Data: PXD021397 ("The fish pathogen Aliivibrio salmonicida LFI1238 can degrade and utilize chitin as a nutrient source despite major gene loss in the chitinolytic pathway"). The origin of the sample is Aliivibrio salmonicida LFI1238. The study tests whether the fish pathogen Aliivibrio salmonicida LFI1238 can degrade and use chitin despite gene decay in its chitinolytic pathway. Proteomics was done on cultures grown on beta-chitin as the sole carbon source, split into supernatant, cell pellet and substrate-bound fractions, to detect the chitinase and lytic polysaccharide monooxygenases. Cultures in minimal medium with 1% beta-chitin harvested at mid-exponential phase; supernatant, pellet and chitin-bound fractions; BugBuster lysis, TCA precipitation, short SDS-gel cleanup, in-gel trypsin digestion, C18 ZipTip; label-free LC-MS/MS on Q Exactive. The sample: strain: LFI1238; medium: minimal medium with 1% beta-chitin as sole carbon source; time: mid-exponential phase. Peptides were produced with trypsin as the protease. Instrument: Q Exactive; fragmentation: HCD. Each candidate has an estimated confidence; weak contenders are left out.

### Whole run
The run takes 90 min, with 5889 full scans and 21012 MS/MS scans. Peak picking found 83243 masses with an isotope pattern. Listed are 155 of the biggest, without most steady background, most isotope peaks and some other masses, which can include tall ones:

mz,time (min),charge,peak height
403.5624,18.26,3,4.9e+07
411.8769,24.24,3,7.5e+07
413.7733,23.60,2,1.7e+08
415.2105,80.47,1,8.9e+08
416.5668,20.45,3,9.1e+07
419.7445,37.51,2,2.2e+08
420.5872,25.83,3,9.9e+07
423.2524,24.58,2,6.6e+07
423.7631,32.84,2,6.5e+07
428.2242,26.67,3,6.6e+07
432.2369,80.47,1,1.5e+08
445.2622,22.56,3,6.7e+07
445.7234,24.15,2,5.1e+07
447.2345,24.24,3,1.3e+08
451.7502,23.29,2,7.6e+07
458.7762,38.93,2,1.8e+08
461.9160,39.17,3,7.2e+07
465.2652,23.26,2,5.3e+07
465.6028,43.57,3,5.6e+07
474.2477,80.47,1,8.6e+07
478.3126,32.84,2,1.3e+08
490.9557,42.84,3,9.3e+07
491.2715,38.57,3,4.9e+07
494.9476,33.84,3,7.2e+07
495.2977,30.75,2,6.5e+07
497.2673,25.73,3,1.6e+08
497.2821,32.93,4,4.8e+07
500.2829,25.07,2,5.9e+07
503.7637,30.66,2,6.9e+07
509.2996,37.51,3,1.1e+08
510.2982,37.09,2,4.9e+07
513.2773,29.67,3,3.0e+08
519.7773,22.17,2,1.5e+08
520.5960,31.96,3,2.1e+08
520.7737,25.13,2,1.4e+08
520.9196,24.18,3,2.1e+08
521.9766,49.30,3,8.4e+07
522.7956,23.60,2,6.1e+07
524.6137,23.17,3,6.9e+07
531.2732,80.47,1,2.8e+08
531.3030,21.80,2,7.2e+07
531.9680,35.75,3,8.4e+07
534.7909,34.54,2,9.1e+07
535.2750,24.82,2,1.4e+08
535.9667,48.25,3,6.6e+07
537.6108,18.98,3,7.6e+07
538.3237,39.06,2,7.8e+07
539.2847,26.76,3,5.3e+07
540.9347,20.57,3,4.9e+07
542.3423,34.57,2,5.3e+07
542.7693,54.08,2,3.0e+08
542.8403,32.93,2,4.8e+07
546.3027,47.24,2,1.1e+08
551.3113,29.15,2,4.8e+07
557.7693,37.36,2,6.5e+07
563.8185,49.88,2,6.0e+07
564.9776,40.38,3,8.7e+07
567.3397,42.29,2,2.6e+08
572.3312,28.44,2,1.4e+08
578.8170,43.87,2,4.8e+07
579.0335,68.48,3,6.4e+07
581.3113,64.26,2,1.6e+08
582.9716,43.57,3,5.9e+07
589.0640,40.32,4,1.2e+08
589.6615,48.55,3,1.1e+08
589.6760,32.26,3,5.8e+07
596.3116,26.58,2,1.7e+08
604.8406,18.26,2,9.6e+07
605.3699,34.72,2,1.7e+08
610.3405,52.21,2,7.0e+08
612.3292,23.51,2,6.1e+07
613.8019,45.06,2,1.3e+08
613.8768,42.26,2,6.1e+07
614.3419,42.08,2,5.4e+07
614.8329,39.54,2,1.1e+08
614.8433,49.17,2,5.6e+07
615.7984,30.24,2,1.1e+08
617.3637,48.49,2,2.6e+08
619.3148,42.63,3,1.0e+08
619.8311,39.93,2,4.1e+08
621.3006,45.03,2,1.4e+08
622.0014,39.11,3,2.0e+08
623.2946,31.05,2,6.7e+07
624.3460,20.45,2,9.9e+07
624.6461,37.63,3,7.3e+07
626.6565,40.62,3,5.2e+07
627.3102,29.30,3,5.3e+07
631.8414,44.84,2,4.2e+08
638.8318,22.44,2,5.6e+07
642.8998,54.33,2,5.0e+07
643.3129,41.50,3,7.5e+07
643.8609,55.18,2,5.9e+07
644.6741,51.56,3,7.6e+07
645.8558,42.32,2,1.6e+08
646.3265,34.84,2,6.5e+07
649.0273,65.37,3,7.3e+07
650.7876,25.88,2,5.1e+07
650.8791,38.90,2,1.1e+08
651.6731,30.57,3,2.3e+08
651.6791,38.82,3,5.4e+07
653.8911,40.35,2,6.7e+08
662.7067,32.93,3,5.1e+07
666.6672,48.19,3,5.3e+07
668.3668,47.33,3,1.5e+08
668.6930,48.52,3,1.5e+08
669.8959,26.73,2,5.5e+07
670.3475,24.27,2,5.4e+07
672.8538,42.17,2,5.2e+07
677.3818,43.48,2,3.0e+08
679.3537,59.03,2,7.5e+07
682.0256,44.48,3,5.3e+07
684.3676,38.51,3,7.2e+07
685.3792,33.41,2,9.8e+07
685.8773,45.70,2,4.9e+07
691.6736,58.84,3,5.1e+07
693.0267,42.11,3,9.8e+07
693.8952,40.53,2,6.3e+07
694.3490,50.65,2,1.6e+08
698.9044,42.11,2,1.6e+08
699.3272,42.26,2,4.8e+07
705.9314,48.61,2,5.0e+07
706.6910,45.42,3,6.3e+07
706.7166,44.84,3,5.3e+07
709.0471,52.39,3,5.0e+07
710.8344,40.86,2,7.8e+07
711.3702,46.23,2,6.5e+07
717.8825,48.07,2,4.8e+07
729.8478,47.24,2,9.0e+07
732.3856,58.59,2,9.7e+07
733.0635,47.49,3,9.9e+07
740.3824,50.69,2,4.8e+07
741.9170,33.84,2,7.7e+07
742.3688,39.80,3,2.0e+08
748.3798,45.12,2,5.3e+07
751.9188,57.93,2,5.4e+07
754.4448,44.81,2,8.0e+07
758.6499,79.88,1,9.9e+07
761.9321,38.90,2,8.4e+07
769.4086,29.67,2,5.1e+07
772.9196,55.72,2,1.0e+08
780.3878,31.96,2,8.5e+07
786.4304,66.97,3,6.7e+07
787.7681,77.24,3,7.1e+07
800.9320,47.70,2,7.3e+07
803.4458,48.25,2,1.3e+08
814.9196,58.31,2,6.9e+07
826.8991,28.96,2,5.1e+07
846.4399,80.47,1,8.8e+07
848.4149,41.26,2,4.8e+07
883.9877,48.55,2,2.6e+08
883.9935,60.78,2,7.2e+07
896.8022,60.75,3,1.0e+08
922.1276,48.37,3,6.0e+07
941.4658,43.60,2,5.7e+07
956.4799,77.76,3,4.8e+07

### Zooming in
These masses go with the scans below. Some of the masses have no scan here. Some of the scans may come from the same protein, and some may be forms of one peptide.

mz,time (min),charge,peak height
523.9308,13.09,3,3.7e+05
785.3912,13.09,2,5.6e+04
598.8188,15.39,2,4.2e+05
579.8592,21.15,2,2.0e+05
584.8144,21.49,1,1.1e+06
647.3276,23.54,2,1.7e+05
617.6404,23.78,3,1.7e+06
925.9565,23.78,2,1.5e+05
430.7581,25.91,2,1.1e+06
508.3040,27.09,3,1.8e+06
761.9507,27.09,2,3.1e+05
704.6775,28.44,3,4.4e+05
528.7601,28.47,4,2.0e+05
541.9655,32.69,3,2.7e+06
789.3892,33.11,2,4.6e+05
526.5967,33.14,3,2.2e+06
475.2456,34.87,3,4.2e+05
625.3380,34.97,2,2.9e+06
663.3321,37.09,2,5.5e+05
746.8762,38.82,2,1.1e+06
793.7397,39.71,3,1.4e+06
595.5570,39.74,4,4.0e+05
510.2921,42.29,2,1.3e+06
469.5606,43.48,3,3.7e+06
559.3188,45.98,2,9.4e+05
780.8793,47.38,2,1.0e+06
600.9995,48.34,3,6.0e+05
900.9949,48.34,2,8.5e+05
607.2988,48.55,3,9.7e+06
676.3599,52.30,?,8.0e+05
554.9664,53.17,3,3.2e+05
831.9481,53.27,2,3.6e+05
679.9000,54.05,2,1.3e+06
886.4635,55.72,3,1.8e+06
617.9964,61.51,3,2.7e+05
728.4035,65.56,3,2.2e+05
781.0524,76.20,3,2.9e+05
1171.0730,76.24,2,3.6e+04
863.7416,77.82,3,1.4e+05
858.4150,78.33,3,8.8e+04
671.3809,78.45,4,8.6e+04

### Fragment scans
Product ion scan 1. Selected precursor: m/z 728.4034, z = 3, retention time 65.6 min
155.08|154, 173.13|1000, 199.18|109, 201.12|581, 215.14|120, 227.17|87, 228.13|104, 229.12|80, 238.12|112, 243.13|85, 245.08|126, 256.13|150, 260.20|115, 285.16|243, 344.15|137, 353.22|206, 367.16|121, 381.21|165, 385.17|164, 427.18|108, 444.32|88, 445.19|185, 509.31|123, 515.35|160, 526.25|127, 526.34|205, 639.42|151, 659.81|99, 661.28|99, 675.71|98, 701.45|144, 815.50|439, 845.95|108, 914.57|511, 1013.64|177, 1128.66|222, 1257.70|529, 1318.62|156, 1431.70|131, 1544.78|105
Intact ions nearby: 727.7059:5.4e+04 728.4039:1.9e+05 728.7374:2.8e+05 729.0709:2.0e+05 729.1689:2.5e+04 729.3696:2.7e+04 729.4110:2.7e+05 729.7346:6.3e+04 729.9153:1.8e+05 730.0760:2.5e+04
Potential peptides: no confident match

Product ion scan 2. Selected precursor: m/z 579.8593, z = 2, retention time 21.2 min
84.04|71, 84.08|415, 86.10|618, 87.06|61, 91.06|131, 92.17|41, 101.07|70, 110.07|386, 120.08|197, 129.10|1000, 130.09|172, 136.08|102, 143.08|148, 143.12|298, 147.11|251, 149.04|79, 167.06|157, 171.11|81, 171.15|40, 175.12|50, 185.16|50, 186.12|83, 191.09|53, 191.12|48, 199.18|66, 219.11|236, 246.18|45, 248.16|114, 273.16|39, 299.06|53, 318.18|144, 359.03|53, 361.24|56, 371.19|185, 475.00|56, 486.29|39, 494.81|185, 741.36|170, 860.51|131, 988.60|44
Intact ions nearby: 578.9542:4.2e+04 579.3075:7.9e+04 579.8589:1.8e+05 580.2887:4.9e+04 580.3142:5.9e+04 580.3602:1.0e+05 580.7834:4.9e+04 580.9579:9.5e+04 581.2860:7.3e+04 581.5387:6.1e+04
Potential peptides:
1. AVKGELSILTK - 0.99
Fragment matches:
| m/z | ion |
|---|---|
| 147.11 | y1 |
| 248.16 | y2 |
| 361.24 | y3 |
| 860.51 | y8 |
| 988.60 | y9 |
| 494.81 | y9²⁺ |
| 171.11 | b2 |
| 129.10 | y1-H2O |
| 130.09 | y1-NH3 |
| 486.29 | y9-NH3²⁺ |
| 143.12 | a2 |
| 84.04 | immonium E-H2O |
| 84.08 | immonium K-NH3 |
| 86.10 | immonium L/I |

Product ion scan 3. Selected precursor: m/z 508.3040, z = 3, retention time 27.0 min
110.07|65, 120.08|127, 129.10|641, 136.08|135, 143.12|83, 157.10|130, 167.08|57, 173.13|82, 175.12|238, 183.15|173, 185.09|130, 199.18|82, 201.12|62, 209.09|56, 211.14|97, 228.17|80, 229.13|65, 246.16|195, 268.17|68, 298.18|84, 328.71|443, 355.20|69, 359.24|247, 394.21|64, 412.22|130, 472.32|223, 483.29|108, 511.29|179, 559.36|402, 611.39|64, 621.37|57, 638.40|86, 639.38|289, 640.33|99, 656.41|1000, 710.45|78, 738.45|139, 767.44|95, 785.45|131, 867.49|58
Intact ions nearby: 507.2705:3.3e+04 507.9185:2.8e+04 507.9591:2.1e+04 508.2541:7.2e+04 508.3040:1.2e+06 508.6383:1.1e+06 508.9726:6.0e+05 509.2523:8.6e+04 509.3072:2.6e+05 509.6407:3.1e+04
Potential peptides:
1. KVPLGSGVEPSLIAR - 0.99
Fragment matches:
| m/z | ion |
|---|---|
| 175.12 | y1 |
| 246.16 | y2 |
| 359.24 | y3 |
| 472.32 | y4 |
| 559.36 | y5 |
| 656.41 | y6 |
| 328.71 | y6²⁺ |
| 785.45 | y7 |
| 228.17 | b2 |
| 639.38 | b7 |
| 738.45 | b8 |
| 867.49 | b9 |
| 229.13 | y2-NH3 |
| 638.40 | y6-H2O |
| 767.44 | y7-H2O |
| 211.14 | b2-NH3 |
| 621.37 | b7-H2O |
| 611.39 | a7 |
| 710.45 | a8 |
| 129.10 | GV-CO internal |
| 157.10 | GV internal |
| 167.08 | PS-H2O internal |
| 173.13 | SL-CO internal |
| 185.09 | PS internal |
| 201.12 | SL internal |
| 268.17 | PLG internal |
| 298.18 | PSL internal |
| 355.20 | PLGS internal |
| 412.22 | PLGSG internal |
| 511.29 | PLGSGV internal |

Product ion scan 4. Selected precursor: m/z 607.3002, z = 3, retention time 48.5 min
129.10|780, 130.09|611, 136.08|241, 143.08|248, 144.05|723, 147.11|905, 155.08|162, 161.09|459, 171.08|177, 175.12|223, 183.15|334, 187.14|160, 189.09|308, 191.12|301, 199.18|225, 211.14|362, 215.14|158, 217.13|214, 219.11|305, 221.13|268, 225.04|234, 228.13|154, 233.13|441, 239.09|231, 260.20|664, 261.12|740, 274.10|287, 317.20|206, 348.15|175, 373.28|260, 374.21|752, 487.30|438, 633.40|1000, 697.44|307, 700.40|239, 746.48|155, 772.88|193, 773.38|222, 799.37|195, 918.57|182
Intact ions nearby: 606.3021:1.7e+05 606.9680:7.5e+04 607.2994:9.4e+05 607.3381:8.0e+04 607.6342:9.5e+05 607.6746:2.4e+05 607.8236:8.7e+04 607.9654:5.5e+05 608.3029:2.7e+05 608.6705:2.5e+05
Potential peptides: none found

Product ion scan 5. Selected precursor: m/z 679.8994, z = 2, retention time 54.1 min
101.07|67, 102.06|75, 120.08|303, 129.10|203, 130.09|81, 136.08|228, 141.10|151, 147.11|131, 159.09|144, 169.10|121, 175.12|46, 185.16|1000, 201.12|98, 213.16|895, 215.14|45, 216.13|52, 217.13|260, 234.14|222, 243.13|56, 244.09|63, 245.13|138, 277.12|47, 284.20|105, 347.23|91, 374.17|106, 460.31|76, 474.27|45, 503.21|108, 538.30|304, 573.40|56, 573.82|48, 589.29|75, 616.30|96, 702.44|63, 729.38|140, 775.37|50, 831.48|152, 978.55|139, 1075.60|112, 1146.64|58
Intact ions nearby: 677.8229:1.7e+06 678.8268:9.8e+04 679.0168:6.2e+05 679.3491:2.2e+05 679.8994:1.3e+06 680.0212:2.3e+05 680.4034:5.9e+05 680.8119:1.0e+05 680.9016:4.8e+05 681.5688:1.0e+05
Potential peptides:
1. LVAPFEELLISK - 0.99
Fragment matches:
| m/z | ion |
|---|---|
| 147.11 | y1 |
| 234.14 | y2 |
| 347.23 | y3 |
| 460.31 | y4 |
| 573.40 | y5 |
| 702.44 | y6 |
| 831.48 | y7 |
| 978.55 | y8 |
| 1075.60 | y9 |
| 538.30 | y9²⁺ |
| 1146.64 | y10 |
| 573.82 | y10²⁺ |
| 213.16 | b2 |
| 284.20 | b3 |
| 129.10 | y1-H2O |
| 130.09 | y1-NH3 |
| 216.13 | y2-H2O |
| 185.16 | a2 |
| 141.10 | AP-CO internal |
| 169.10 | AP internal |
| 201.12 | IS internal |
| 215.14 | EL-CO internal |
| 217.13 | PF-CO internal |
| 243.13 | EL internal |
| 245.13 | PF internal |
| 277.12 | FE internal |
| 374.17 | PFE internal |
| 503.21 | PFEE internal |
| 616.30 | PFEEL internal |
| 729.38 | PFEELL internal |
| 102.06 | immonium E |
| 120.08 | immonium F |

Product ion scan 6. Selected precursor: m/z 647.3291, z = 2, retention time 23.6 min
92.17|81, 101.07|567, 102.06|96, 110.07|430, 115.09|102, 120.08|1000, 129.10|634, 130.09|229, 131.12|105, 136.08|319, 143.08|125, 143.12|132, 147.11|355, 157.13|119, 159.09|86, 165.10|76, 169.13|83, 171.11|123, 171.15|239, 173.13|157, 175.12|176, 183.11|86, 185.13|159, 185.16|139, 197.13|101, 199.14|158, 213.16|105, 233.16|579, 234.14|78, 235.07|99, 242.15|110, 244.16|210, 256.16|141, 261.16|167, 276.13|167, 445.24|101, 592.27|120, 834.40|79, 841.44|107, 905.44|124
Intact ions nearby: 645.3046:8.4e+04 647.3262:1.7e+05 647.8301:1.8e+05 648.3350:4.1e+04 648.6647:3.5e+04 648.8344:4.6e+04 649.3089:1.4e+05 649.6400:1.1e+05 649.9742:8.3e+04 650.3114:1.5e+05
Potential peptides:
1. LFQAELM(ox)SNPK - 0.99
Fragment matches:
| m/z | ion |
|---|---|
| 147.11 | y1 |
| 244.16 | y2 |
| 445.24 | y4 |
| 592.27 | y5 |
| 834.40 | y7 |
| 905.44 | y8 |
| 261.16 | b2 |
| 129.10 | y1-H2O |
| 130.09 | y1-NH3 |
| 841.44 | y8-CH4SO |
| 233.16 | a2 |
| 101.07 | immonium Q |
| 102.06 | immonium E |
| 120.08 | immonium F |

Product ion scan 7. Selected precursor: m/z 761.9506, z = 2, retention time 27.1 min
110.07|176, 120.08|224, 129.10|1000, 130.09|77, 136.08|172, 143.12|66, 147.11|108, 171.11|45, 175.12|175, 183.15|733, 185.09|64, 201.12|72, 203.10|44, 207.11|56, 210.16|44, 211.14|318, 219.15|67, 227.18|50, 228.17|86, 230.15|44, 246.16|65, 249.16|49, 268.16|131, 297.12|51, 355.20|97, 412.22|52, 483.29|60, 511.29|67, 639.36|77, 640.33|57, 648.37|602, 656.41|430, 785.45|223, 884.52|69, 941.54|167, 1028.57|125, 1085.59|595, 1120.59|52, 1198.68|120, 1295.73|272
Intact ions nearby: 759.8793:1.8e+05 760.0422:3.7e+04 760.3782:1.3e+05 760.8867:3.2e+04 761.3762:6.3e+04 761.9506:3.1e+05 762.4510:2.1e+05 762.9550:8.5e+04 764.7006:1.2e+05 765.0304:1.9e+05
Same neutral mass as scan 3, in a different charge state and at about the same time. Shared peaks include that scan's b2, y1, y2, y6 and y7.
Potential peptides:
1. KVPLGSGVEPSLIAR - 0.99
Fragment matches:
| m/z | ion |
|---|---|
| 175.12 | y1 |
| 246.16 | y2 |
| 656.41 | y6 |
| 785.45 | y7 |
| 884.52 | y8 |
| 941.54 | y9 |
| 1028.57 | y10 |
| 1085.59 | y11 |
| 1198.68 | y12 |
| 1295.73 | y13 |
| 648.37 | y13²⁺ |
| 228.17 | b2 |
| 639.36 | y13-H2O²⁺ |
| 210.16 | b2-H2O |
| 211.14 | b2-NH3 |
| 143.12 | LG-CO internal |
| 171.11 | LG internal |
| 185.09 | PS internal |
| 201.12 | SL internal |
| 227.18 | LI internal |
| 268.16 | PLG internal |
| 355.20 | PLGS internal |
| 412.22 | PLGSG internal |
| 511.29 | PLGSGV internal |

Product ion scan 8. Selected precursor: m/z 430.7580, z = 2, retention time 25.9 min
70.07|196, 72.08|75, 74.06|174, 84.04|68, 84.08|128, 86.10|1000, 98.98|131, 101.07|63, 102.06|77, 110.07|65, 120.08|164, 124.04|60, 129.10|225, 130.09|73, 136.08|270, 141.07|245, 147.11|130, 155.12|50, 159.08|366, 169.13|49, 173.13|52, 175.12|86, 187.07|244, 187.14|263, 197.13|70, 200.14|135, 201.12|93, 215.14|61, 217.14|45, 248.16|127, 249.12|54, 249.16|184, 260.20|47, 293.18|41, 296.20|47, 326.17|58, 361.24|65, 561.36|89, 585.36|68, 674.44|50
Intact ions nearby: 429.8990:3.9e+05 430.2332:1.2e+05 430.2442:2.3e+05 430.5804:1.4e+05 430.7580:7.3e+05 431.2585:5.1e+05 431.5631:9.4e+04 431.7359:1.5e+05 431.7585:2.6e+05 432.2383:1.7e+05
Against scan 2, this peptide measures about 298.20 Da lighter. Shared peaks include that scan's y1, y2 and y3.
Potential peptides:
1. GELSILTK - 0.99
Fragment matches:
| m/z | ion |
|---|---|
| 147.11 | y1 |
| 248.16 | y2 |
| 361.24 | y3 |
| 561.36 | y5 |
| 674.44 | y6 |
| 187.07 | b2 |
| 129.10 | y1-H2O |
| 130.09 | y1-NH3 |
| 159.08 | a2 |
| 74.06 | immonium T |
| 84.04 | immonium E-H2O |
| 84.08 | immonium K-NH3 |
| 86.10 | immonium L/I |
| 102.06 | immonium E |

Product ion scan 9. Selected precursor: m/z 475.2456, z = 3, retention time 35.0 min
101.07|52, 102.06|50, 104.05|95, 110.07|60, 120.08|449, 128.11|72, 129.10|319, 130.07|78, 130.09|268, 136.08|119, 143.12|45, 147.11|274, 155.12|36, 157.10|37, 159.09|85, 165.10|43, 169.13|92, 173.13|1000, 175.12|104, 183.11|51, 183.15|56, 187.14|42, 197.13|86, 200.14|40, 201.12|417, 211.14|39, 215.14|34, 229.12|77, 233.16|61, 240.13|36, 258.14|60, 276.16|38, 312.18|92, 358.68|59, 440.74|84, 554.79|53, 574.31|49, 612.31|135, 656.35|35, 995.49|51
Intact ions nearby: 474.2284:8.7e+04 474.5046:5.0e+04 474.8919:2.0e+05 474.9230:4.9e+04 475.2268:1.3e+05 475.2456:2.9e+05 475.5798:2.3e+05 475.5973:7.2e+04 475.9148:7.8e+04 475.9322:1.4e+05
Potential peptides:
1. SIDLDYRVWEK - 0.99
Fragment matches:
| m/z | ion |
|---|---|
| 147.11 | y1 |
| 276.16 | y2 |
| 440.74 | y6²⁺ |
| 995.49 | y7 |
| 554.79 | y8²⁺ |
| 612.31 | y9²⁺ |
| 201.12 | b2 |
| 129.10 | y1-H2O |
| 130.09 | y1-NH3 |
| 258.14 | y2-H2O |
| 183.11 | b2-H2O |
| 173.13 | a2 |
| 229.12 | ID internal |
| 102.06 | immonium E |
| 136.08 | immonium Y |
| 159.09 | immonium W |

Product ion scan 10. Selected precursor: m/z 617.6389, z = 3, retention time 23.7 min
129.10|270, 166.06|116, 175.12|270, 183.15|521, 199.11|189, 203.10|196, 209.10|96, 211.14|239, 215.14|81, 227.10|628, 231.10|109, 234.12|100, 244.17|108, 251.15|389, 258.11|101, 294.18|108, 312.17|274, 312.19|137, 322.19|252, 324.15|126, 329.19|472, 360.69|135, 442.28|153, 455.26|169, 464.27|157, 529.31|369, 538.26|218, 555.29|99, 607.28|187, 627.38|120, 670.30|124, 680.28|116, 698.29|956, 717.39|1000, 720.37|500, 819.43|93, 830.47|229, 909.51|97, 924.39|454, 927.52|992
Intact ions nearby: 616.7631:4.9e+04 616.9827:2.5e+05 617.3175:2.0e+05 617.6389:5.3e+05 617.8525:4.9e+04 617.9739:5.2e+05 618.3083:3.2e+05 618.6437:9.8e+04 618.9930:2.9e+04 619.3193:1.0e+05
Potential peptides:
1. IHATDC(cam)PEPLTSSLPGR - 0.99
Fragment matches:
| m/z | ion |
|---|---|
| 175.12 | y1 |
| 329.19 | y3 |
| 442.28 | y4 |
| 529.31 | y5 |
| 717.39 | y7 |
| 830.47 | y8 |
| 927.52 | y9 |
| 464.27 | y9²⁺ |
| 251.15 | b2 |
| 322.19 | b3 |
| 538.26 | b5 |
| 698.29 | b6 |
| 924.39 | b8 |
| 312.17 | y3-NH3 |
| 909.51 | y9-H2O |
| 455.26 | y9-H2O²⁺ |
| 680.28 | b6-H2O |
| 670.30 | a6 |
| 183.15 | PL-CO internal |
| 199.11 | PE-CO internal |
| 209.10 | HA internal |
| 211.14 | PL internal |
| 215.14 | LT internal |
| 227.10 | PE internal |
| 294.18 | PLT-H2O internal |
| 312.19 | PLT internal |
| 324.15 | PEP internal |

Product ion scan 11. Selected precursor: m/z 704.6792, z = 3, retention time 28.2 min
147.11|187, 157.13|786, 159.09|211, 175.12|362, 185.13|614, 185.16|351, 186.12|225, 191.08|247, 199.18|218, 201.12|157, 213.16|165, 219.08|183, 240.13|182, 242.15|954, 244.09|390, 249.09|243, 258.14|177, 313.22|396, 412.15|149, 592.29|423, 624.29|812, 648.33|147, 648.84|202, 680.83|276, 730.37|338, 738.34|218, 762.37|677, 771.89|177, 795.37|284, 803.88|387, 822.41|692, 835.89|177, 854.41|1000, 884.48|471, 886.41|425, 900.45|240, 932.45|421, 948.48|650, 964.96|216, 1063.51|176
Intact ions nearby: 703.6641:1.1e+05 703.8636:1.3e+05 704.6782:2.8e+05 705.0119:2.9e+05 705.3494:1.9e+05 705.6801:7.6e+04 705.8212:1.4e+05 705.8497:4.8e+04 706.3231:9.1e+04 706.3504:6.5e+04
Potential peptides:
1. ALGVTM(ox)YLPEQDRVSM(ox)NR - 0.90
Fragment matches:
| m/z | ion |
|---|---|
| 175.12 | y1 |
| 624.29 | y10²⁺ |
| 680.83 | y11²⁺ |
| 762.37 | y12²⁺ |
| 835.89 | y13²⁺ |
| 886.41 | y14²⁺ |
| 185.13 | b2 |
| 242.15 | b3 |
| 592.29 | y10-CH4SO²⁺ |
| 648.84 | y11-CH4SO²⁺ |
| 730.37 | y12-CH4SO²⁺ |
| 803.88 | y13-CH4SO²⁺ |
| 854.41 | y14-CH4SO²⁺ |
| 157.13 | a2 |
| 240.13 | GVT-H2O internal |
| 258.14 | GVT internal |
| 412.15 | TM(ox)Y internal |

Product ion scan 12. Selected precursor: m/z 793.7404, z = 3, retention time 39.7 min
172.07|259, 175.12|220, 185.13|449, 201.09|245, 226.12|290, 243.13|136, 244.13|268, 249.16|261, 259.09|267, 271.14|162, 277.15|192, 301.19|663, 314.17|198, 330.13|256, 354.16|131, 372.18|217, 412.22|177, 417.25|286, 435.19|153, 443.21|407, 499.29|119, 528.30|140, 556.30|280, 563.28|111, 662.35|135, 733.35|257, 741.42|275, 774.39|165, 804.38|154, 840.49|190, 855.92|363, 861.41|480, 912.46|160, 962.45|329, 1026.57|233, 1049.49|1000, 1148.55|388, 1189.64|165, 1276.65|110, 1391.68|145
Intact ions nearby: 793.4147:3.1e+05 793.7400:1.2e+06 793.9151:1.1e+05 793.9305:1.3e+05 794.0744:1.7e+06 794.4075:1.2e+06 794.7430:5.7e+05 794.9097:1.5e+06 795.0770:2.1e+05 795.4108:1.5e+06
Potential peptides:
1. LAEELIYGVDKVSTGASNDIER - 0.99
Fragment matches:
| m/z | ion |
|---|---|
| 175.12 | y1 |
| 417.25 | y3 |
| 733.35 | y6 |
| 804.38 | y7 |
| 861.41 | y8 |
| 962.45 | y9 |
| 1049.49 | y10 |
| 1148.55 | y11 |
| 1276.65 | y12 |
| 1391.68 | y13 |
| 774.39 | y15²⁺ |
| 855.92 | y16²⁺ |
| 912.46 | y17²⁺ |
| 185.13 | b2 |
| 314.17 | b3 |
| 443.21 | b4 |
| 556.30 | b5 |
| 528.30 | a5 |
| 201.09 | AE internal |
| 243.13 | EL internal |
| 244.13 | DK internal |
| 249.16 | IY-CO internal |
| 259.09 | EE internal |
| 277.15 | IY internal |
| 330.13 | AEE internal |
| 354.16 | EEL-H2O internal |
| 372.18 | EEL internal |
| 435.19 | YGVD internal |

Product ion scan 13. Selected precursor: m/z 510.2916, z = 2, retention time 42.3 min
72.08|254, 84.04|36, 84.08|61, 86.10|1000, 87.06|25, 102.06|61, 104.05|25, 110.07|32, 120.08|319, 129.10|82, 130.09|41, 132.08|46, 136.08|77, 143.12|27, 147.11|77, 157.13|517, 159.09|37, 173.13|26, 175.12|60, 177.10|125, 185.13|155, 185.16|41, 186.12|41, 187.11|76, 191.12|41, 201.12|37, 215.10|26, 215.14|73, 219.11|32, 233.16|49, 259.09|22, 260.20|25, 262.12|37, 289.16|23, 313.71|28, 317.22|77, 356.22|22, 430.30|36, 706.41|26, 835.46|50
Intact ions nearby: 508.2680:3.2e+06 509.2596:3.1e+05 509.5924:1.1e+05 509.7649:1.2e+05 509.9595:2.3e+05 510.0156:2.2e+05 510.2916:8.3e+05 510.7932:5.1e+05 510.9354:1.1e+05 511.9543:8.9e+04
Potential peptides:
1. ALEEFLGLK - 0.99
Fragment matches:
| m/z | ion |
|---|---|
| 147.11 | y1 |
| 260.20 | y2 |
| 317.22 | y3 |
| 430.30 | y4 |
| 706.41 | y6 |
| 835.46 | y7 |
| 185.13 | b2 |
| 129.10 | y1-H2O |
| 130.09 | y1-NH3 |
| 157.13 | a2 |
| 259.09 | EE internal |
| 84.04 | immonium E-H2O |
| 84.08 | immonium K-NH3 |
| 86.10 | immonium L/I |
| 102.06 | immonium E |
| 120.08 | immonium F |

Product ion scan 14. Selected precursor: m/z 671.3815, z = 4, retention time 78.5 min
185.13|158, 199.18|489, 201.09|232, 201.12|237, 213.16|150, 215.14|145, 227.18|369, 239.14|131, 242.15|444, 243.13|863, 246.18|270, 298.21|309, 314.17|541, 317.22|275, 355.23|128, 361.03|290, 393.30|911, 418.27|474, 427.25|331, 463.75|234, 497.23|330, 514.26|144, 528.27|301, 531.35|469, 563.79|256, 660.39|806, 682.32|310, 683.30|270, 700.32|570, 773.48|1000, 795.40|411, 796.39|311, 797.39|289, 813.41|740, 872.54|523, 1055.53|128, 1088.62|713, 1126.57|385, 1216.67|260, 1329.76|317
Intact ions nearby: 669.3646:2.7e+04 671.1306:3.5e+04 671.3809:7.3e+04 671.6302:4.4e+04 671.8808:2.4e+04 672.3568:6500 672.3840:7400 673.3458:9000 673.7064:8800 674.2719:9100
Potential peptides: unknown

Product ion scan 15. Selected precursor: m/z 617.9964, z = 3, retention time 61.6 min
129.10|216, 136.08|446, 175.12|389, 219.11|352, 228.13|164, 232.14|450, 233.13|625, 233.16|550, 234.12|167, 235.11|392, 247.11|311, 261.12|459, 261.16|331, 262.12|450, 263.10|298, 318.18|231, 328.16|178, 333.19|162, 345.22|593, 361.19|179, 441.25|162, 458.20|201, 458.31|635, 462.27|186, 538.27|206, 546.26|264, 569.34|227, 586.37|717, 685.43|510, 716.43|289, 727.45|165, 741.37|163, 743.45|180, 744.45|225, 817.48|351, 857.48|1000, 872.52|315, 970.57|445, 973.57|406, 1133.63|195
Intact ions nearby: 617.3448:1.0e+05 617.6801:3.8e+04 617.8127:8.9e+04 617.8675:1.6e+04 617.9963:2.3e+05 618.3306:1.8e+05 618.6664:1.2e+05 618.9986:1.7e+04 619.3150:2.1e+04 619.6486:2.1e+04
Potential peptides:
1. GGFVNFPYLGDVQLLGR - 0.99
Fragment matches:
| m/z | ion |
|---|---|
| 175.12 | y1 |
| 232.14 | y2 |
| 345.22 | y3 |
| 458.31 | y4 |
| 586.37 | y5 |
| 685.43 | y6 |
| 857.48 | y8 |
| 970.57 | y9 |
| 1133.63 | y10 |
| 262.12 | b3 |
| 361.19 | b4 |
| 569.34 | y5-NH3 |
| 458.20 | b5-NH3 |
| 234.12 | a3 |
| 333.19 | a4 |
| 228.13 | VQ internal |
| 233.13 | PY-CO internal |
| 261.12 | PY internal |
| 546.26 | PYLGD internal |
| 136.08 | immonium Y |
Probably mixed in: LFGVTTLDVIR [z=2] - b2 261.16, b3 318.18, y6 716.43, y7 817.48, y9 973.57

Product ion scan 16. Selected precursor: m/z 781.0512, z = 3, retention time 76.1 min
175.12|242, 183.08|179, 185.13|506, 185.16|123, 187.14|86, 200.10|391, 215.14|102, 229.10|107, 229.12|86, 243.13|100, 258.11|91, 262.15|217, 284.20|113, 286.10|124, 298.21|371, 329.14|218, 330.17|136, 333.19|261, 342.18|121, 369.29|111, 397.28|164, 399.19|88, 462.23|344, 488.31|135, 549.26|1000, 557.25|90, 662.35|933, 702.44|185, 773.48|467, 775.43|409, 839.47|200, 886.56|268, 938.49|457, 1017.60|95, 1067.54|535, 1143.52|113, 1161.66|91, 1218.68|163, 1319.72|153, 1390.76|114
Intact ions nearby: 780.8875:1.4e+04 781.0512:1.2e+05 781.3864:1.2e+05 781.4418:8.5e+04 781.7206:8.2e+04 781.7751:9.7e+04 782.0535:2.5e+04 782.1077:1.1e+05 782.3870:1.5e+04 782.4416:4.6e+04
Potential peptides:
1. AQELDSTLSDTIEYLLSEASR - 0.99
Fragment matches:
| m/z | ion |
|---|---|
| 175.12 | y1 |
| 262.15 | y2 |
| 333.19 | y3 |
| 462.23 | y4 |
| 549.26 | y5 |
| 662.35 | y6 |
| 775.43 | y7 |
| 938.49 | y8 |
| 1067.54 | y9 |
| 200.10 | b2 |
| 329.14 | b3 |
| 557.25 | b5 |
| 183.08 | b2-NH3 |
| 1143.52 | b11-H2O |
| 187.14 | TL-CO internal |
| 215.14 | TL internal |
| 229.12 | LD internal |
| 243.13 | EL internal |
| 258.11 | QE internal |
| 330.17 | DTI internal |
Probably mixed in: IALVVDPMLATGGSMIATLDLLK [z=3] - b2 185.13, b3 298.21, b4 397.28, y4 488.31, y6 702.44, y7 773.48, b8 839.47, y8 886.56, y9 1017.60, y11 1161.66, y12 1218.68, y13 1319.72, y14 1390.76

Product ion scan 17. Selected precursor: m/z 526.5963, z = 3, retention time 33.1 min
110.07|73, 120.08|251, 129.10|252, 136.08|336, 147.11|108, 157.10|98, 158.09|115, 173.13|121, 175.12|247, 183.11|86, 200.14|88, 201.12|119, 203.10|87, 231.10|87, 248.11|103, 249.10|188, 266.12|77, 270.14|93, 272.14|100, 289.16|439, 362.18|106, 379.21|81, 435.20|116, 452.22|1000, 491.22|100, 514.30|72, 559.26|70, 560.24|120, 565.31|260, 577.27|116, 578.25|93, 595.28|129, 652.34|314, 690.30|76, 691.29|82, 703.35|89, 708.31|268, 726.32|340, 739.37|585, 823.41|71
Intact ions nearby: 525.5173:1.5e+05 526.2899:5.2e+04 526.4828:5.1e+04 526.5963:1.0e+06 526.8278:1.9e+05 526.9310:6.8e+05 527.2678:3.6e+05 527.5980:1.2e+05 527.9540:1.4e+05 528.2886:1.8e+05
Potential peptides:
1. QHLESMISSLYGGR - 0.99
Fragment matches:
| m/z | ion |
|---|---|
| 175.12 | y1 |
| 289.16 | y3 |
| 452.22 | y4 |
| 565.31 | y5 |
| 652.34 | y6 |
| 739.37 | y7 |
| 266.12 | b2 |
| 379.21 | b3 |
| 595.28 | b5 |
| 726.32 | b6 |
| 158.09 | y1-NH3 |
| 272.14 | y3-NH3 |
| 435.20 | y4-NH3 |
| 248.11 | b2-H2O |
| 249.10 | b2-NH3 |
| 362.18 | b3-NH3 |
| 491.22 | b4-NH3 |
| 577.27 | b5-H2O |
| 578.25 | b5-NH3 |
| 708.31 | b6-H2O |
| 173.13 | IS-CO internal |
| 183.11 | IS-H2O internal |
| 201.12 | IS internal |
| 110.07 | immonium H |
| 136.08 | immonium Y |

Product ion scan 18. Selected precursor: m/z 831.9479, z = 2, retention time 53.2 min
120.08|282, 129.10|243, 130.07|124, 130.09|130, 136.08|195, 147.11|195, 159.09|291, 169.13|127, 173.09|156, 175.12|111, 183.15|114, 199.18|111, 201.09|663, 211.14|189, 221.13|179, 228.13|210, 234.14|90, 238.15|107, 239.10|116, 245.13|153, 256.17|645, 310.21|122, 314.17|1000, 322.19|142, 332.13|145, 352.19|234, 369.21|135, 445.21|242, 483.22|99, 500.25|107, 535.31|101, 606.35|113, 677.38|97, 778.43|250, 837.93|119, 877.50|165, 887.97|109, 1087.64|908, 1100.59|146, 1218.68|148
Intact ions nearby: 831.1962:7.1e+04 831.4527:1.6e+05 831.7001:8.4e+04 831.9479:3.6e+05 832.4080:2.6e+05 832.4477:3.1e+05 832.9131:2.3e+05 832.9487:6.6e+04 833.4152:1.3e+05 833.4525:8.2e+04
Potential peptides:
1. AELMMPLVTAATSLSK - 0.99
Fragment matches:
| m/z | ion |
|---|---|
| 147.11 | y1 |
| 234.14 | y2 |
| 535.31 | y5 |
| 606.35 | y6 |
| 677.38 | y7 |
| 778.43 | y8 |
| 877.50 | y9 |
| 1087.64 | y11 |
| 1218.68 | y12 |
| 201.09 | b2 |
| 314.17 | b3 |
| 445.21 | b4 |
| 129.10 | y1-H2O |
| 130.09 | y1-NH3 |
| 173.09 | a2 |
| 183.15 | PL-CO internal |
| 211.14 | PL internal |
| 245.13 | LM internal |
| 310.21 | PLV internal |

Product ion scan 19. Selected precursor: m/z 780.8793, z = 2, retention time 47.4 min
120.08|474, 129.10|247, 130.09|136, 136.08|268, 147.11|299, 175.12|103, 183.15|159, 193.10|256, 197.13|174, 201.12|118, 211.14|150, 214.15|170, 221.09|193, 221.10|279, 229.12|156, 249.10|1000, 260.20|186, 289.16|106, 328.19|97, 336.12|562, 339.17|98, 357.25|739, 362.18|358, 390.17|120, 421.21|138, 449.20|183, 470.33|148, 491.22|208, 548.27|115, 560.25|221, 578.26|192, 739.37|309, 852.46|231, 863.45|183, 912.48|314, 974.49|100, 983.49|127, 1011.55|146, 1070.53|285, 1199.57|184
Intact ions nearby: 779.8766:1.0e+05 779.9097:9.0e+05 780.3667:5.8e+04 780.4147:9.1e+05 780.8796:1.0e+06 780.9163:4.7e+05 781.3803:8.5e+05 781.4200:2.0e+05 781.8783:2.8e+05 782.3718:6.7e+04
Compared with scan 17, this peptide measures about 17.02 Da lighter. The peaks in common include that scan's y1, y3 and y7. Moved by the same mass: that scan's b2 to 249.10, b3 to 362.18, b5 to 578.26.
Potential peptides:
1. (pyro)-QHLESMISSLYGGR - 0.99
Fragment matches:
| m/z | ion |
|---|---|
| 175.12 | y1 |
| 289.16 | y3 |
| 739.37 | y7 |
| 852.46 | y8 |
| 983.49 | y9 |
| 1070.53 | y10 |
| 1199.57 | y11 |
| 249.10 | b2 |
| 362.18 | b3 |
| 491.22 | b4 |
| 578.26 | b5 |
| 560.25 | b5-H2O |
| 221.10 | a2 |
| 201.12 | IS internal |
| 421.21 | SLYG internal |
| 136.08 | immonium Y |
Probably mixed in: GYDLVVPSTYFVAK [z=2] - y1 147.11, b2 221.09, b3 336.12, b4 449.20, b5 548.27, y8 912.48, y9 1011.55

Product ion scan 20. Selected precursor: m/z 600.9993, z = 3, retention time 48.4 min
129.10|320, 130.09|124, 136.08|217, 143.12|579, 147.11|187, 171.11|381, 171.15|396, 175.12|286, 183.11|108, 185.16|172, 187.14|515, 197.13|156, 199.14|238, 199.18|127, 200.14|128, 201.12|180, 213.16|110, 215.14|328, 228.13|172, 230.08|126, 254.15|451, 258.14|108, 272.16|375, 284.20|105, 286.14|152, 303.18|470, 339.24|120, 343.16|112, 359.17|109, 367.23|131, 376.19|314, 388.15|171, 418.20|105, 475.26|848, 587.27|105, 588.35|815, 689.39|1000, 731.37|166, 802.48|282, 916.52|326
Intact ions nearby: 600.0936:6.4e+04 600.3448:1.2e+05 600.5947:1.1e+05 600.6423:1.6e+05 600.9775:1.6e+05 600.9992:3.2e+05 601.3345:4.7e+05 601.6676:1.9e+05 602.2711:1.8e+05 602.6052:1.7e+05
Potential peptides:
1. GLTLSANDLNLTLVNSR - 0.99
Fragment matches:
| m/z | ion |
|---|---|
| 175.12 | y1 |
| 376.19 | y3 |
| 475.26 | y4 |
| 588.35 | y5 |
| 689.39 | y6 |
| 802.48 | y7 |
| 916.52 | y8 |
| 171.11 | b2 |
| 272.16 | b3 |
| 359.17 | y3-NH3 |
| 254.15 | b3-H2O |
| 367.23 | b4-H2O |
| 143.12 | a2 |
| 183.11 | LS-H2O internal |
| 185.16 | LV-CO internal |
| 187.14 | LT-CO internal |
| 197.13 | LT-H2O internal |
| 200.14 | LN-CO internal |
| 201.12 | LS internal |
| 213.16 | LV internal |
| 215.14 | LT internal |
| 228.13 | LN internal |
| 230.08 | ND internal |
| 343.16 | NDL internal |
| 388.15 | SAND internal |

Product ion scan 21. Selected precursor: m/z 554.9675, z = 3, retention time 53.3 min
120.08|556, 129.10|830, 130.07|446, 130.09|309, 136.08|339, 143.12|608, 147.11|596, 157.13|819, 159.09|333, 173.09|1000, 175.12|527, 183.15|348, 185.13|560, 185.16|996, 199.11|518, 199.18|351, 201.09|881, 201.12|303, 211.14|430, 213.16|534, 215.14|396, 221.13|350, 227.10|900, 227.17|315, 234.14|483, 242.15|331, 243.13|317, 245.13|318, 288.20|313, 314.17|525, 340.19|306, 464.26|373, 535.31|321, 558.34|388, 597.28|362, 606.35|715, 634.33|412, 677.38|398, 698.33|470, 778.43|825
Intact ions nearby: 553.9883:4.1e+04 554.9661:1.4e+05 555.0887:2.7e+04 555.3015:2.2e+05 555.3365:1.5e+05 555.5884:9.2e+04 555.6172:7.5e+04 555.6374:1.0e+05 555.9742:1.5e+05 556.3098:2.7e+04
Same neutral mass as scan 18, in a different charge state and at about the same time. Recurring here: that scan's b2, b3, y1, y2, y5, y6, y7 and y8.
Potential peptides:
1. AELMMPLVTAATSLSK - 0.99
Fragment matches:
| m/z | ion |
|---|---|
| 147.11 | y1 |
| 234.14 | y2 |
| 535.31 | y5 |
| 606.35 | y6 |
| 677.38 | y7 |
| 778.43 | y8 |
| 201.09 | b2 |
| 314.17 | b3 |
| 129.10 | y1-H2O |
| 130.09 | y1-NH3 |
| 173.09 | a2 |

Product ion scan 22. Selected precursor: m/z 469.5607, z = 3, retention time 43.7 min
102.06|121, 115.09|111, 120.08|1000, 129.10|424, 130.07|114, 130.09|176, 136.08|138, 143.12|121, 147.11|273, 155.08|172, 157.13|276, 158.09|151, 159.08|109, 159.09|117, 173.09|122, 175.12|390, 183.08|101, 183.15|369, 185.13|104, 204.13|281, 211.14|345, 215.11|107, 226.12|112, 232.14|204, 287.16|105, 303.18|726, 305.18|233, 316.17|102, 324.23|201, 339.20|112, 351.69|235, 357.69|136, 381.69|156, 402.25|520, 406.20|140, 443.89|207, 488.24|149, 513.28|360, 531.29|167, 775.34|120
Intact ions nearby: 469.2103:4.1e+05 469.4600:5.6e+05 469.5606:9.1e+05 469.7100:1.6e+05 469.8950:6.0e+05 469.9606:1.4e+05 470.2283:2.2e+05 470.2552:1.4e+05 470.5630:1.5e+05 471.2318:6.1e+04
Potential peptides: no confident match

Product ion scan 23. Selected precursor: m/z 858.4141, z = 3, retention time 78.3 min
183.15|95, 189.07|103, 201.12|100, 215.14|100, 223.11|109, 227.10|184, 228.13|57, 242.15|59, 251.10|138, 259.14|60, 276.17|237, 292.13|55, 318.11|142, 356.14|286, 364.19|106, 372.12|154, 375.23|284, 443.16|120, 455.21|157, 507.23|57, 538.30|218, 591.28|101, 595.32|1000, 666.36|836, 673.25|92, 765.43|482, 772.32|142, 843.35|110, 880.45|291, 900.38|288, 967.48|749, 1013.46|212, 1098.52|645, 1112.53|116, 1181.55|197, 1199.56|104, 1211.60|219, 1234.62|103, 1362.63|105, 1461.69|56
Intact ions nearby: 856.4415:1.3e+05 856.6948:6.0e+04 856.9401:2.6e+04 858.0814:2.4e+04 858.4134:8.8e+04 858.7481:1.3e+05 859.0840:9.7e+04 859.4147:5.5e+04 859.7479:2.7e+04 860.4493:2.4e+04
Potential peptides:
1. MGEPEEVAGLVSYLMSDVAGYVTR - 0.99
Fragment matches:
| m/z | ion |
|---|---|
| 276.17 | y2 |
| 375.23 | y3 |
| 538.30 | y4 |
| 595.32 | y5 |
| 666.36 | y6 |
| 765.43 | y7 |
| 880.45 | y8 |
| 967.48 | y9 |
| 1098.52 | y10 |
| 1211.60 | y11 |
| 1461.69 | y13 |
| 189.07 | b2 |
| 318.11 | b3 |
| 673.25 | b6 |
| 772.32 | b7 |
| 843.35 | b8 |
| 900.38 | b9 |
| 1013.46 | b10 |
| 1112.53 | b11 |
| 1199.56 | b12 |
| 1362.63 | b13 |
| 259.14 | y2-NH3 |
| 1181.55 | b12-H2O |
| 201.12 | VT internal |
| 223.11 | SY-CO internal |
| 227.10 | EP internal |
| 228.13 | VAG internal |
| 242.15 | AGL internal |
| 251.10 | SY internal |
| 292.13 | AGY internal |
| 356.14 | EPE internal |
| 364.19 | SYL internal |
| 455.21 | PEEV internal |

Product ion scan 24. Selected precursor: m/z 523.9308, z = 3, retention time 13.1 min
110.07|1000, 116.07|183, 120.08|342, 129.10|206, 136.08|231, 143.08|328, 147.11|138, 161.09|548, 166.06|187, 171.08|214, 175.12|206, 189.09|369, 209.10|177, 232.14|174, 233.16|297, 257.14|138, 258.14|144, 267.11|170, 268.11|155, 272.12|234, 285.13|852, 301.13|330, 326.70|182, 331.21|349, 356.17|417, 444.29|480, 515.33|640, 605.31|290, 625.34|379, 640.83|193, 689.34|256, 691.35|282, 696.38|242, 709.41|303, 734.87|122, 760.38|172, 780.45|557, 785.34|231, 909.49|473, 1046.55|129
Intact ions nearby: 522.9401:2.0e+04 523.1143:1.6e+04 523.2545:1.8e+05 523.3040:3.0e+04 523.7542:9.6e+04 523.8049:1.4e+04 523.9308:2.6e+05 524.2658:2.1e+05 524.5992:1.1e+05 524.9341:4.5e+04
Potential peptides:
1. TSTAYHEAGHAIVGR - 0.99
Fragment matches:
| m/z | ion |
|---|---|
| 175.12 | y1 |
| 232.14 | y2 |
| 331.21 | y3 |
| 444.29 | y4 |
| 515.33 | y5 |
| 326.70 | y6²⁺ |
| 709.41 | y7 |
| 780.45 | y8 |
| 909.49 | y9 |
| 1046.55 | y10 |
| 605.31 | y11²⁺ |
| 640.83 | y12²⁺ |
| 691.35 | y13²⁺ |
| 734.87 | y14²⁺ |
| 189.09 | b2 |
| 171.08 | b2-H2O |
| 272.12 | b3-H2O |
| 161.09 | a2 |
| 209.10 | HA internal |
| 267.11 | HE internal |
| 301.13 | YH internal |
| 110.07 | immonium H |
| 136.08 | immonium Y |

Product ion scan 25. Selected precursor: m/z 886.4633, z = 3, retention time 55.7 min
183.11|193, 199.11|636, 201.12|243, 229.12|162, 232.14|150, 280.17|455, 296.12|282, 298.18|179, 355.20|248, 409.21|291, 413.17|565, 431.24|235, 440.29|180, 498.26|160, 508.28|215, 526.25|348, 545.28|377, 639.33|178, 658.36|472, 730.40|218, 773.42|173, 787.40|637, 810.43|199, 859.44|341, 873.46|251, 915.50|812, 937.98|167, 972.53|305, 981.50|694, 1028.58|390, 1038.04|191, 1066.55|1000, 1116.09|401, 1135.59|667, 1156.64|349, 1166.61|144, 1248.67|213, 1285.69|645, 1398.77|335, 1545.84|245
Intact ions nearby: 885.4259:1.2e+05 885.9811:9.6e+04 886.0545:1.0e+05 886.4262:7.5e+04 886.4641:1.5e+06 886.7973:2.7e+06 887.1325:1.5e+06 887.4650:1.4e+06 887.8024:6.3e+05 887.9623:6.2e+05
Potential peptides: unknown

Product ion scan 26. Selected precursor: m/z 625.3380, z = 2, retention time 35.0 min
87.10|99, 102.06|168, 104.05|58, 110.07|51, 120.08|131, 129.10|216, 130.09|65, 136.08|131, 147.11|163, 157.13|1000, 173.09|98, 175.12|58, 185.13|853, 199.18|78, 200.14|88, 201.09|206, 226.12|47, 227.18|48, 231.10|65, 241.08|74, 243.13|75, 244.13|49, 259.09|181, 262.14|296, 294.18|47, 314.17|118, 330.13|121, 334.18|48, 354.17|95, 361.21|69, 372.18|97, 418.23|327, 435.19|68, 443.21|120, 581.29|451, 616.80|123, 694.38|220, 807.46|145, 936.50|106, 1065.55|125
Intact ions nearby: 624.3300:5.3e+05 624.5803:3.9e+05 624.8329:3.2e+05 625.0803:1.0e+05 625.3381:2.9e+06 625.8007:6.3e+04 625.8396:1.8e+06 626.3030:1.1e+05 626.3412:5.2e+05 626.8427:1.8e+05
Against scan 12, this peptide measures about 1129.54 Da lighter. Shared peaks include scan 12's b2, b3 and b4. Moved by the same mass: scan 12's y12 to 147.11 (y1 here), y13 to 262.14 (y2 here).
Potential peptides:
1. LAEELIYGVDK - 0.99
Fragment matches:
| m/z | ion |
|---|---|
| 147.11 | y1 |
| 262.14 | y2 |
| 361.21 | y3 |
| 418.23 | y4 |
| 581.29 | y5 |
| 694.38 | y6 |
| 807.46 | y7 |
| 936.50 | y8 |
| 1065.55 | y9 |
| 185.13 | b2 |
| 314.17 | b3 |
| 443.21 | b4 |
| 129.10 | y1-H2O |
| 130.09 | y1-NH3 |
| 244.13 | y2-H2O |
| 157.13 | a2 |
| 173.09 | AE-CO internal |
| 199.18 | LI-CO internal |
| 201.09 | AE internal |
| 227.18 | LI internal |
| 231.10 | EE-CO internal |
| 241.08 | EE-H2O internal |
| 243.13 | EL internal |
| 259.09 | EE internal |
| 330.13 | AEE internal |
| 334.18 | IYG internal |
| 354.17 | EEL-H2O internal |
| 372.18 | EEL internal |
| 435.19 | YGVD internal |
| 102.06 | immonium E |
| 136.08 | immonium Y |

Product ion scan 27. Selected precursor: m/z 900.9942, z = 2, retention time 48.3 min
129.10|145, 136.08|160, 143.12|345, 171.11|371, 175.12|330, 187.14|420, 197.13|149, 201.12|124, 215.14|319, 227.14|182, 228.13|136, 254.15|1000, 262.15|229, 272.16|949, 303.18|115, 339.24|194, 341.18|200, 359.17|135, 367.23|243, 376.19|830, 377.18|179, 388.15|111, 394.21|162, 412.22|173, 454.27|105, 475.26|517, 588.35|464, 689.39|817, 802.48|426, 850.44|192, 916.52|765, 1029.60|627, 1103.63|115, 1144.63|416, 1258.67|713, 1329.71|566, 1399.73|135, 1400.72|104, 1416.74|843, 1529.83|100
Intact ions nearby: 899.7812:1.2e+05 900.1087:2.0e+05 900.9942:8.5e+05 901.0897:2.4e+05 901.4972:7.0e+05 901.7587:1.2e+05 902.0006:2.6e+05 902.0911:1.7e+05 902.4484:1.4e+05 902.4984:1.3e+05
Same neutral mass as scan 20, in a different charge state and at about the same time. Shared peaks include scan 20's b3, y1, y3, y4, y5, y6, y7 and y8.
Potential peptides:
1. GLTLSANDLNLTLVNSR - 0.99
Fragment matches:
| m/z | ion |
|---|---|
| 175.12 | y1 |
| 262.15 | y2 |
| 376.19 | y3 |
| 475.26 | y4 |
| 588.35 | y5 |
| 689.39 | y6 |
| 802.48 | y7 |
| 916.52 | y8 |
| 1029.60 | y9 |
| 1144.63 | y10 |
| 1258.67 | y11 |
| 1329.71 | y12 |
| 1416.74 | y13 |
| 1529.83 | y14 |
| 171.11 | b2 |
| 272.16 | b3 |
| 359.17 | y3-NH3 |
| 254.15 | b3-H2O |
| 367.23 | b4-H2O |
| 454.27 | b5-H2O |
| 143.12 | a2 |
| 187.14 | LT-CO internal |
| 197.13 | LT-H2O internal |
| 201.12 | LS internal |
| 215.14 | LT internal |
| 228.13 | LN internal |
| 388.15 | SAND internal |

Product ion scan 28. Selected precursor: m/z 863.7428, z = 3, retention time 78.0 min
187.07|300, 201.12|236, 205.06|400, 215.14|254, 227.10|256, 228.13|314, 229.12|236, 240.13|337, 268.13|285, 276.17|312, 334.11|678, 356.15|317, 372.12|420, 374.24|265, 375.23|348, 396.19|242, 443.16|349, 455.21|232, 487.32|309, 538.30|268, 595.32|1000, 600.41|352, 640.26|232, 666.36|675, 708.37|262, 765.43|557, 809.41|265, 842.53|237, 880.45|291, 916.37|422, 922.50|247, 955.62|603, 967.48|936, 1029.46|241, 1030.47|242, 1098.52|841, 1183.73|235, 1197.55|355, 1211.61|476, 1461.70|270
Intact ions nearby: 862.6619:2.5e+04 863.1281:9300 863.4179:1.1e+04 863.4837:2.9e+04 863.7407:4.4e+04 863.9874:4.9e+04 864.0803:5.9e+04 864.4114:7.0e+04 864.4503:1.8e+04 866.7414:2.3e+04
Relative to scan 23, this peptide measures about 15.99 Da heavier. The peaks in common include scan 23's y5, y6, y7, y8, y9, y10, y11 and y13. Moved by the same mass: scan 23's b3 to 334.11, b9 to 916.37, b10 to 1029.46.
Potential peptides:
1. M(ox)GEPEEVAGLVSYLMSDVAGYVTR - 0.99
Fragment matches:
| m/z | ion |
|---|---|
| 276.17 | y2 |
| 375.23 | y3 |
| 538.30 | y4 |
| 595.32 | y5 |
| 666.36 | y6 |
| 765.43 | y7 |
| 880.45 | y8 |
| 967.48 | y9 |
| 1098.52 | y10 |
| 1211.61 | y11 |
| 1461.70 | y13 |
| 205.06 | b2 |
| 334.11 | b3 |
| 916.37 | b9 |
| 1029.46 | b10 |
| 1197.55 | b12-H2O |
| 201.12 | VT internal |
| 227.10 | EP internal |
| 228.13 | VAG internal |
| 229.12 | EV internal |
| 356.15 | EPE internal |
| 455.21 | PEEV internal |
| 1030.47 | b10 M+1 |
Probably mixed in: EGVQEDILEILLNLK [z=2] - b2 187.07, y3 374.24, y4 487.32, y5 600.41, y7 842.53, y8 955.62, y10 1183.73

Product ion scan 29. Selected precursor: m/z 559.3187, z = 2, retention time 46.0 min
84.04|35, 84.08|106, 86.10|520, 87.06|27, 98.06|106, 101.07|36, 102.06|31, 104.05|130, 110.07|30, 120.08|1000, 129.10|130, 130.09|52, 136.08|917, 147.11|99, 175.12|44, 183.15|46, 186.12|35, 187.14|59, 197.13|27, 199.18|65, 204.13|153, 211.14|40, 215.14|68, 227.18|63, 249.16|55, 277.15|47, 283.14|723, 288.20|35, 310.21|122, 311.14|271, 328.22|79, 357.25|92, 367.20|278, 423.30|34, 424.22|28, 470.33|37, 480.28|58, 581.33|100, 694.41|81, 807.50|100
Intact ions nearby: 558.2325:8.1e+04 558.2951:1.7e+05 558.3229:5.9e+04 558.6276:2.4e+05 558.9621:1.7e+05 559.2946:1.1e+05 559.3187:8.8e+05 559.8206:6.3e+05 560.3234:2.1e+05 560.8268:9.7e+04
Potential peptides:
1. FYLLTIYGK - 0.99
Fragment matches:
| m/z | ion |
|---|---|
| 147.11 | y1 |
| 204.13 | y2 |
| 367.20 | y3 |
| 480.28 | y4 |
| 581.33 | y5 |
| 694.41 | y6 |
| 807.50 | y7 |
| 311.14 | b2 |
| 424.22 | b3 |
| 129.10 | y1-H2O |
| 130.09 | y1-NH3 |
| 186.12 | y2-H2O |
| 283.14 | a2 |
| 187.14 | LT-CO internal |
| 197.13 | LT-H2O internal |
| 199.18 | LL-CO internal |
| 215.14 | LT internal |
| 227.18 | LL internal |
| 249.16 | YL-CO internal |
| 277.15 | YL internal |
| 310.21 | LLT-H2O internal |
| 328.22 | LLT internal |
| 84.08 | immonium K-NH3 |
| 86.10 | immonium L/I |
| 120.08 | immonium F |
| 136.08 | immonium Y |

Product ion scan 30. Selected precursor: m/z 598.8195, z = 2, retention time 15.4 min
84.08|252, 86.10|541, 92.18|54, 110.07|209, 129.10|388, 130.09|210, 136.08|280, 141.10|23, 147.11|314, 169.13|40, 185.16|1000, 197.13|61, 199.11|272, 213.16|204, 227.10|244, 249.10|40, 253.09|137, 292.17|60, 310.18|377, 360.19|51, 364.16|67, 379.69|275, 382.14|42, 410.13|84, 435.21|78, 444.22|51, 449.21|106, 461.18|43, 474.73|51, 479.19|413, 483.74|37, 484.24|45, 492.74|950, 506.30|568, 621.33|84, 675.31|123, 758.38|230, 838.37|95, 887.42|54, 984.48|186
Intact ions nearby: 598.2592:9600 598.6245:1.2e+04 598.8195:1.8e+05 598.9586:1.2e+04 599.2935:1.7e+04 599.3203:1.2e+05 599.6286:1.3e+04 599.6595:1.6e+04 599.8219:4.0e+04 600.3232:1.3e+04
Potential peptides:
1. LVPEHDPVYK - 0.99
Fragment matches:
| m/z | ion |
|---|---|
| 147.11 | y1 |
| 310.18 | y2 |
| 506.30 | y4 |
| 621.33 | y5 |
| 758.38 | y6 |
| 379.69 | y6²⁺ |
| 887.42 | y7 |
| 444.22 | y7²⁺ |
| 984.48 | y8 |
| 492.74 | y8²⁺ |
| 213.16 | b2 |
| 129.10 | y1-H2O |
| 130.09 | y1-NH3 |
| 292.17 | y2-H2O |
| 435.21 | y7-H2O²⁺ |
| 483.74 | y8-H2O²⁺ |
| 185.16 | a2 |
| 169.13 | VP-CO internal |
| 197.13 | VP internal |
| 199.11 | PE-CO internal |
| 227.10 | PE internal |
| 253.09 | HD internal |
| 360.19 | PVY internal |
| 364.16 | PEH internal |
| 382.14 | EHD internal |
| 479.19 | PEHD internal |
| 675.31 | PEHDPV internal |
| 84.08 | immonium K-NH3 |
| 86.10 | immonium L/I |
| 110.07 | immonium H |
| 136.08 | immonium Y |
| 484.24 | y8-H2O²⁺ M+1 |

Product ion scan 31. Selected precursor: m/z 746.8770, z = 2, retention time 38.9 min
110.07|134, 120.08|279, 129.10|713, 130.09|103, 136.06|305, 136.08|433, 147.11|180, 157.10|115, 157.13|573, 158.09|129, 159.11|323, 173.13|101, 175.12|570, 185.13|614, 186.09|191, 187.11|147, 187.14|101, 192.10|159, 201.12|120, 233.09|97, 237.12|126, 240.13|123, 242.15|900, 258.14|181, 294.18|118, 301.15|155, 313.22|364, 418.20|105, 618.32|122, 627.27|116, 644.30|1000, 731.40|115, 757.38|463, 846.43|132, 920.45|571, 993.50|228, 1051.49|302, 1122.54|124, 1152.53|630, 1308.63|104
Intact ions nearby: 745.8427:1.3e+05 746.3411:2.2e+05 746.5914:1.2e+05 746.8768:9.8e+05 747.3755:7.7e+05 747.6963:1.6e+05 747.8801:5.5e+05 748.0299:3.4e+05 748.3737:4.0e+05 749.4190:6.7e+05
Relative to scan 11, the neutral mass is about 619.28 Da lighter. Shared peaks include scan 11's b2, b3 and y1.
Potential peptides:
1. ALGVTMYLPEQDR - 0.99
Fragment matches:
| m/z | ion |
|---|---|
| 175.12 | y1 |
| 418.20 | y3 |
| 644.30 | y5 |
| 757.38 | y6 |
| 920.45 | y7 |
| 1051.49 | y8 |
| 1152.53 | y9 |
| 1308.63 | y11 |
| 185.13 | b2 |
| 242.15 | b3 |
| 158.09 | y1-NH3 |
| 627.27 | y5-NH3 |
| 157.13 | a2 |
| 129.10 | GV-CO internal |
| 157.10 | GV internal |
| 173.13 | VT-CO internal |
| 201.12 | VT internal |
| 233.09 | TM internal |
| 240.13 | GVT-H2O internal |
| 258.14 | GVT internal |
| 136.08 | immonium Y |

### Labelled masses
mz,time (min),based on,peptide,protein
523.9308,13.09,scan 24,TSTAYHEAGHAIVGR,hflB
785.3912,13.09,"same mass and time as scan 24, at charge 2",TSTAYHEAGHAIVGR,hflB
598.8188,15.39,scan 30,LVPEHDPVYK,hflB
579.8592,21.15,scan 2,AVKGELSILTK,flgA
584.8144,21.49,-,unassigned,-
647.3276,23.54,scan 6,LFQAELM(ox)SNPK,Toxin HigB-2 (B6EME7)
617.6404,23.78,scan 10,IHATDC(cam)PEPLTSSLPGR,flgA
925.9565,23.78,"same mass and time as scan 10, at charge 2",IHATDC(cam)PEPLTSSLPGR,flgA
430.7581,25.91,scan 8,GELSILTK,flgA
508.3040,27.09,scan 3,KVPLGSGVEPSLIAR,hflB
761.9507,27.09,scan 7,KVPLGSGVEPSLIAR,hflB
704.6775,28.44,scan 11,ALGVTM(ox)YLPEQDRVSM(ox)NR,hflB
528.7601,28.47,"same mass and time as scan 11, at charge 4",ALGVTM(ox)YLPEQDRVSM(ox)NR,hflB
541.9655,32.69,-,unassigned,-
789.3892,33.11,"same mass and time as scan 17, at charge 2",QHLESMISSLYGGR,hflB
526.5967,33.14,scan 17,QHLESMISSLYGGR,hflB
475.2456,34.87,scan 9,SIDLDYRVWEK,matP
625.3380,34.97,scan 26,LAEELIYGVDK,hflB
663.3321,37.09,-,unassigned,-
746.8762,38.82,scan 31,ALGVTMYLPEQDR,hflB
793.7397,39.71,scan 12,LAEELIYGVDKVSTGASNDIER,hflB
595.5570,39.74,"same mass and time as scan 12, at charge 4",LAEELIYGVDKVSTGASNDIER,hflB
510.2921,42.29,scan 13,ALEEFLGLK,gcvA
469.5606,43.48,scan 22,unassigned,-
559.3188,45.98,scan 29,FYLLTIYGK,Toxin HigB-2 (B6EME7)
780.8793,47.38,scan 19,(pyro)-QHLESMISSLYGGR,hflB
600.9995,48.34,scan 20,GLTLSANDLNLTLVNSR,flgA
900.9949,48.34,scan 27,GLTLSANDLNLTLVNSR,flgA
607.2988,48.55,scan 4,unassigned,-
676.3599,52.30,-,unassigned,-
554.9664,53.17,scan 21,AELMMPLVTAATSLSK,flgA
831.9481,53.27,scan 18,AELMMPLVTAATSLSK,flgA
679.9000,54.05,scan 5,LVAPFEELLISK,gcvA
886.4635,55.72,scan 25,unassigned,-
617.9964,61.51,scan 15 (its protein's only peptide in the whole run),GGFVNFPYLGDVQLLGR,Polysaccharide biosynthesis/export protein (B6EM62) (rests on one peptide)
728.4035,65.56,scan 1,unassigned,-
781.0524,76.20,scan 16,AQELDSTLSDTIEYLLSEASR,matP
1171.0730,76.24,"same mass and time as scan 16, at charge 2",AQELDSTLSDTIEYLLSEASR,matP
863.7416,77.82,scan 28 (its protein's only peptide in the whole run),M(ox)GEPEEVAGLVSYLMSDVAGYVTR,fabG (rests on one peptide)
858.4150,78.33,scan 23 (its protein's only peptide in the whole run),MGEPEEVAGLVSYLMSDVAGYVTR,fabG (rests on one peptide)
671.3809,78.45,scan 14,unassigned,-

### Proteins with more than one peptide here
- Scans 2, 8, 10, 18, 20, 21 and 27: 5 peptides of Flagella basal body P-ring formation protein FlgA (flgA, B6EJH1). These scans cover residues 80-96, 122-154 and 200-210 of its 248 residues.
- Scans 3, 7, 11, 12, 17, 19, 24, 26, 30 and 31: 8 peptides of ATP-dependent zinc metalloprotease FtsH (hflB, B6END6). These scans cover residues 338-352, 410-434 and 443-496 of its 660 residues.
- Scans 5 and 13: 2 peptides of Glycine cleavage system transcriptional activator (gcvA, B6EGG0). These scans cover residues 43-51 and 253-264 of its 302 residues.
- Scans 6 and 29: 2 peptides of Toxin HigB-2 (VSAL_I1646, B6EME7). These scans cover residues 34-44 and 84-92 of its 118 residues.
- Scans 9 and 16: 2 peptides of Macrodomain Ter protein (matP, B6ELS5). These scans cover residues 93-103 and 108-128 of its 148 residues.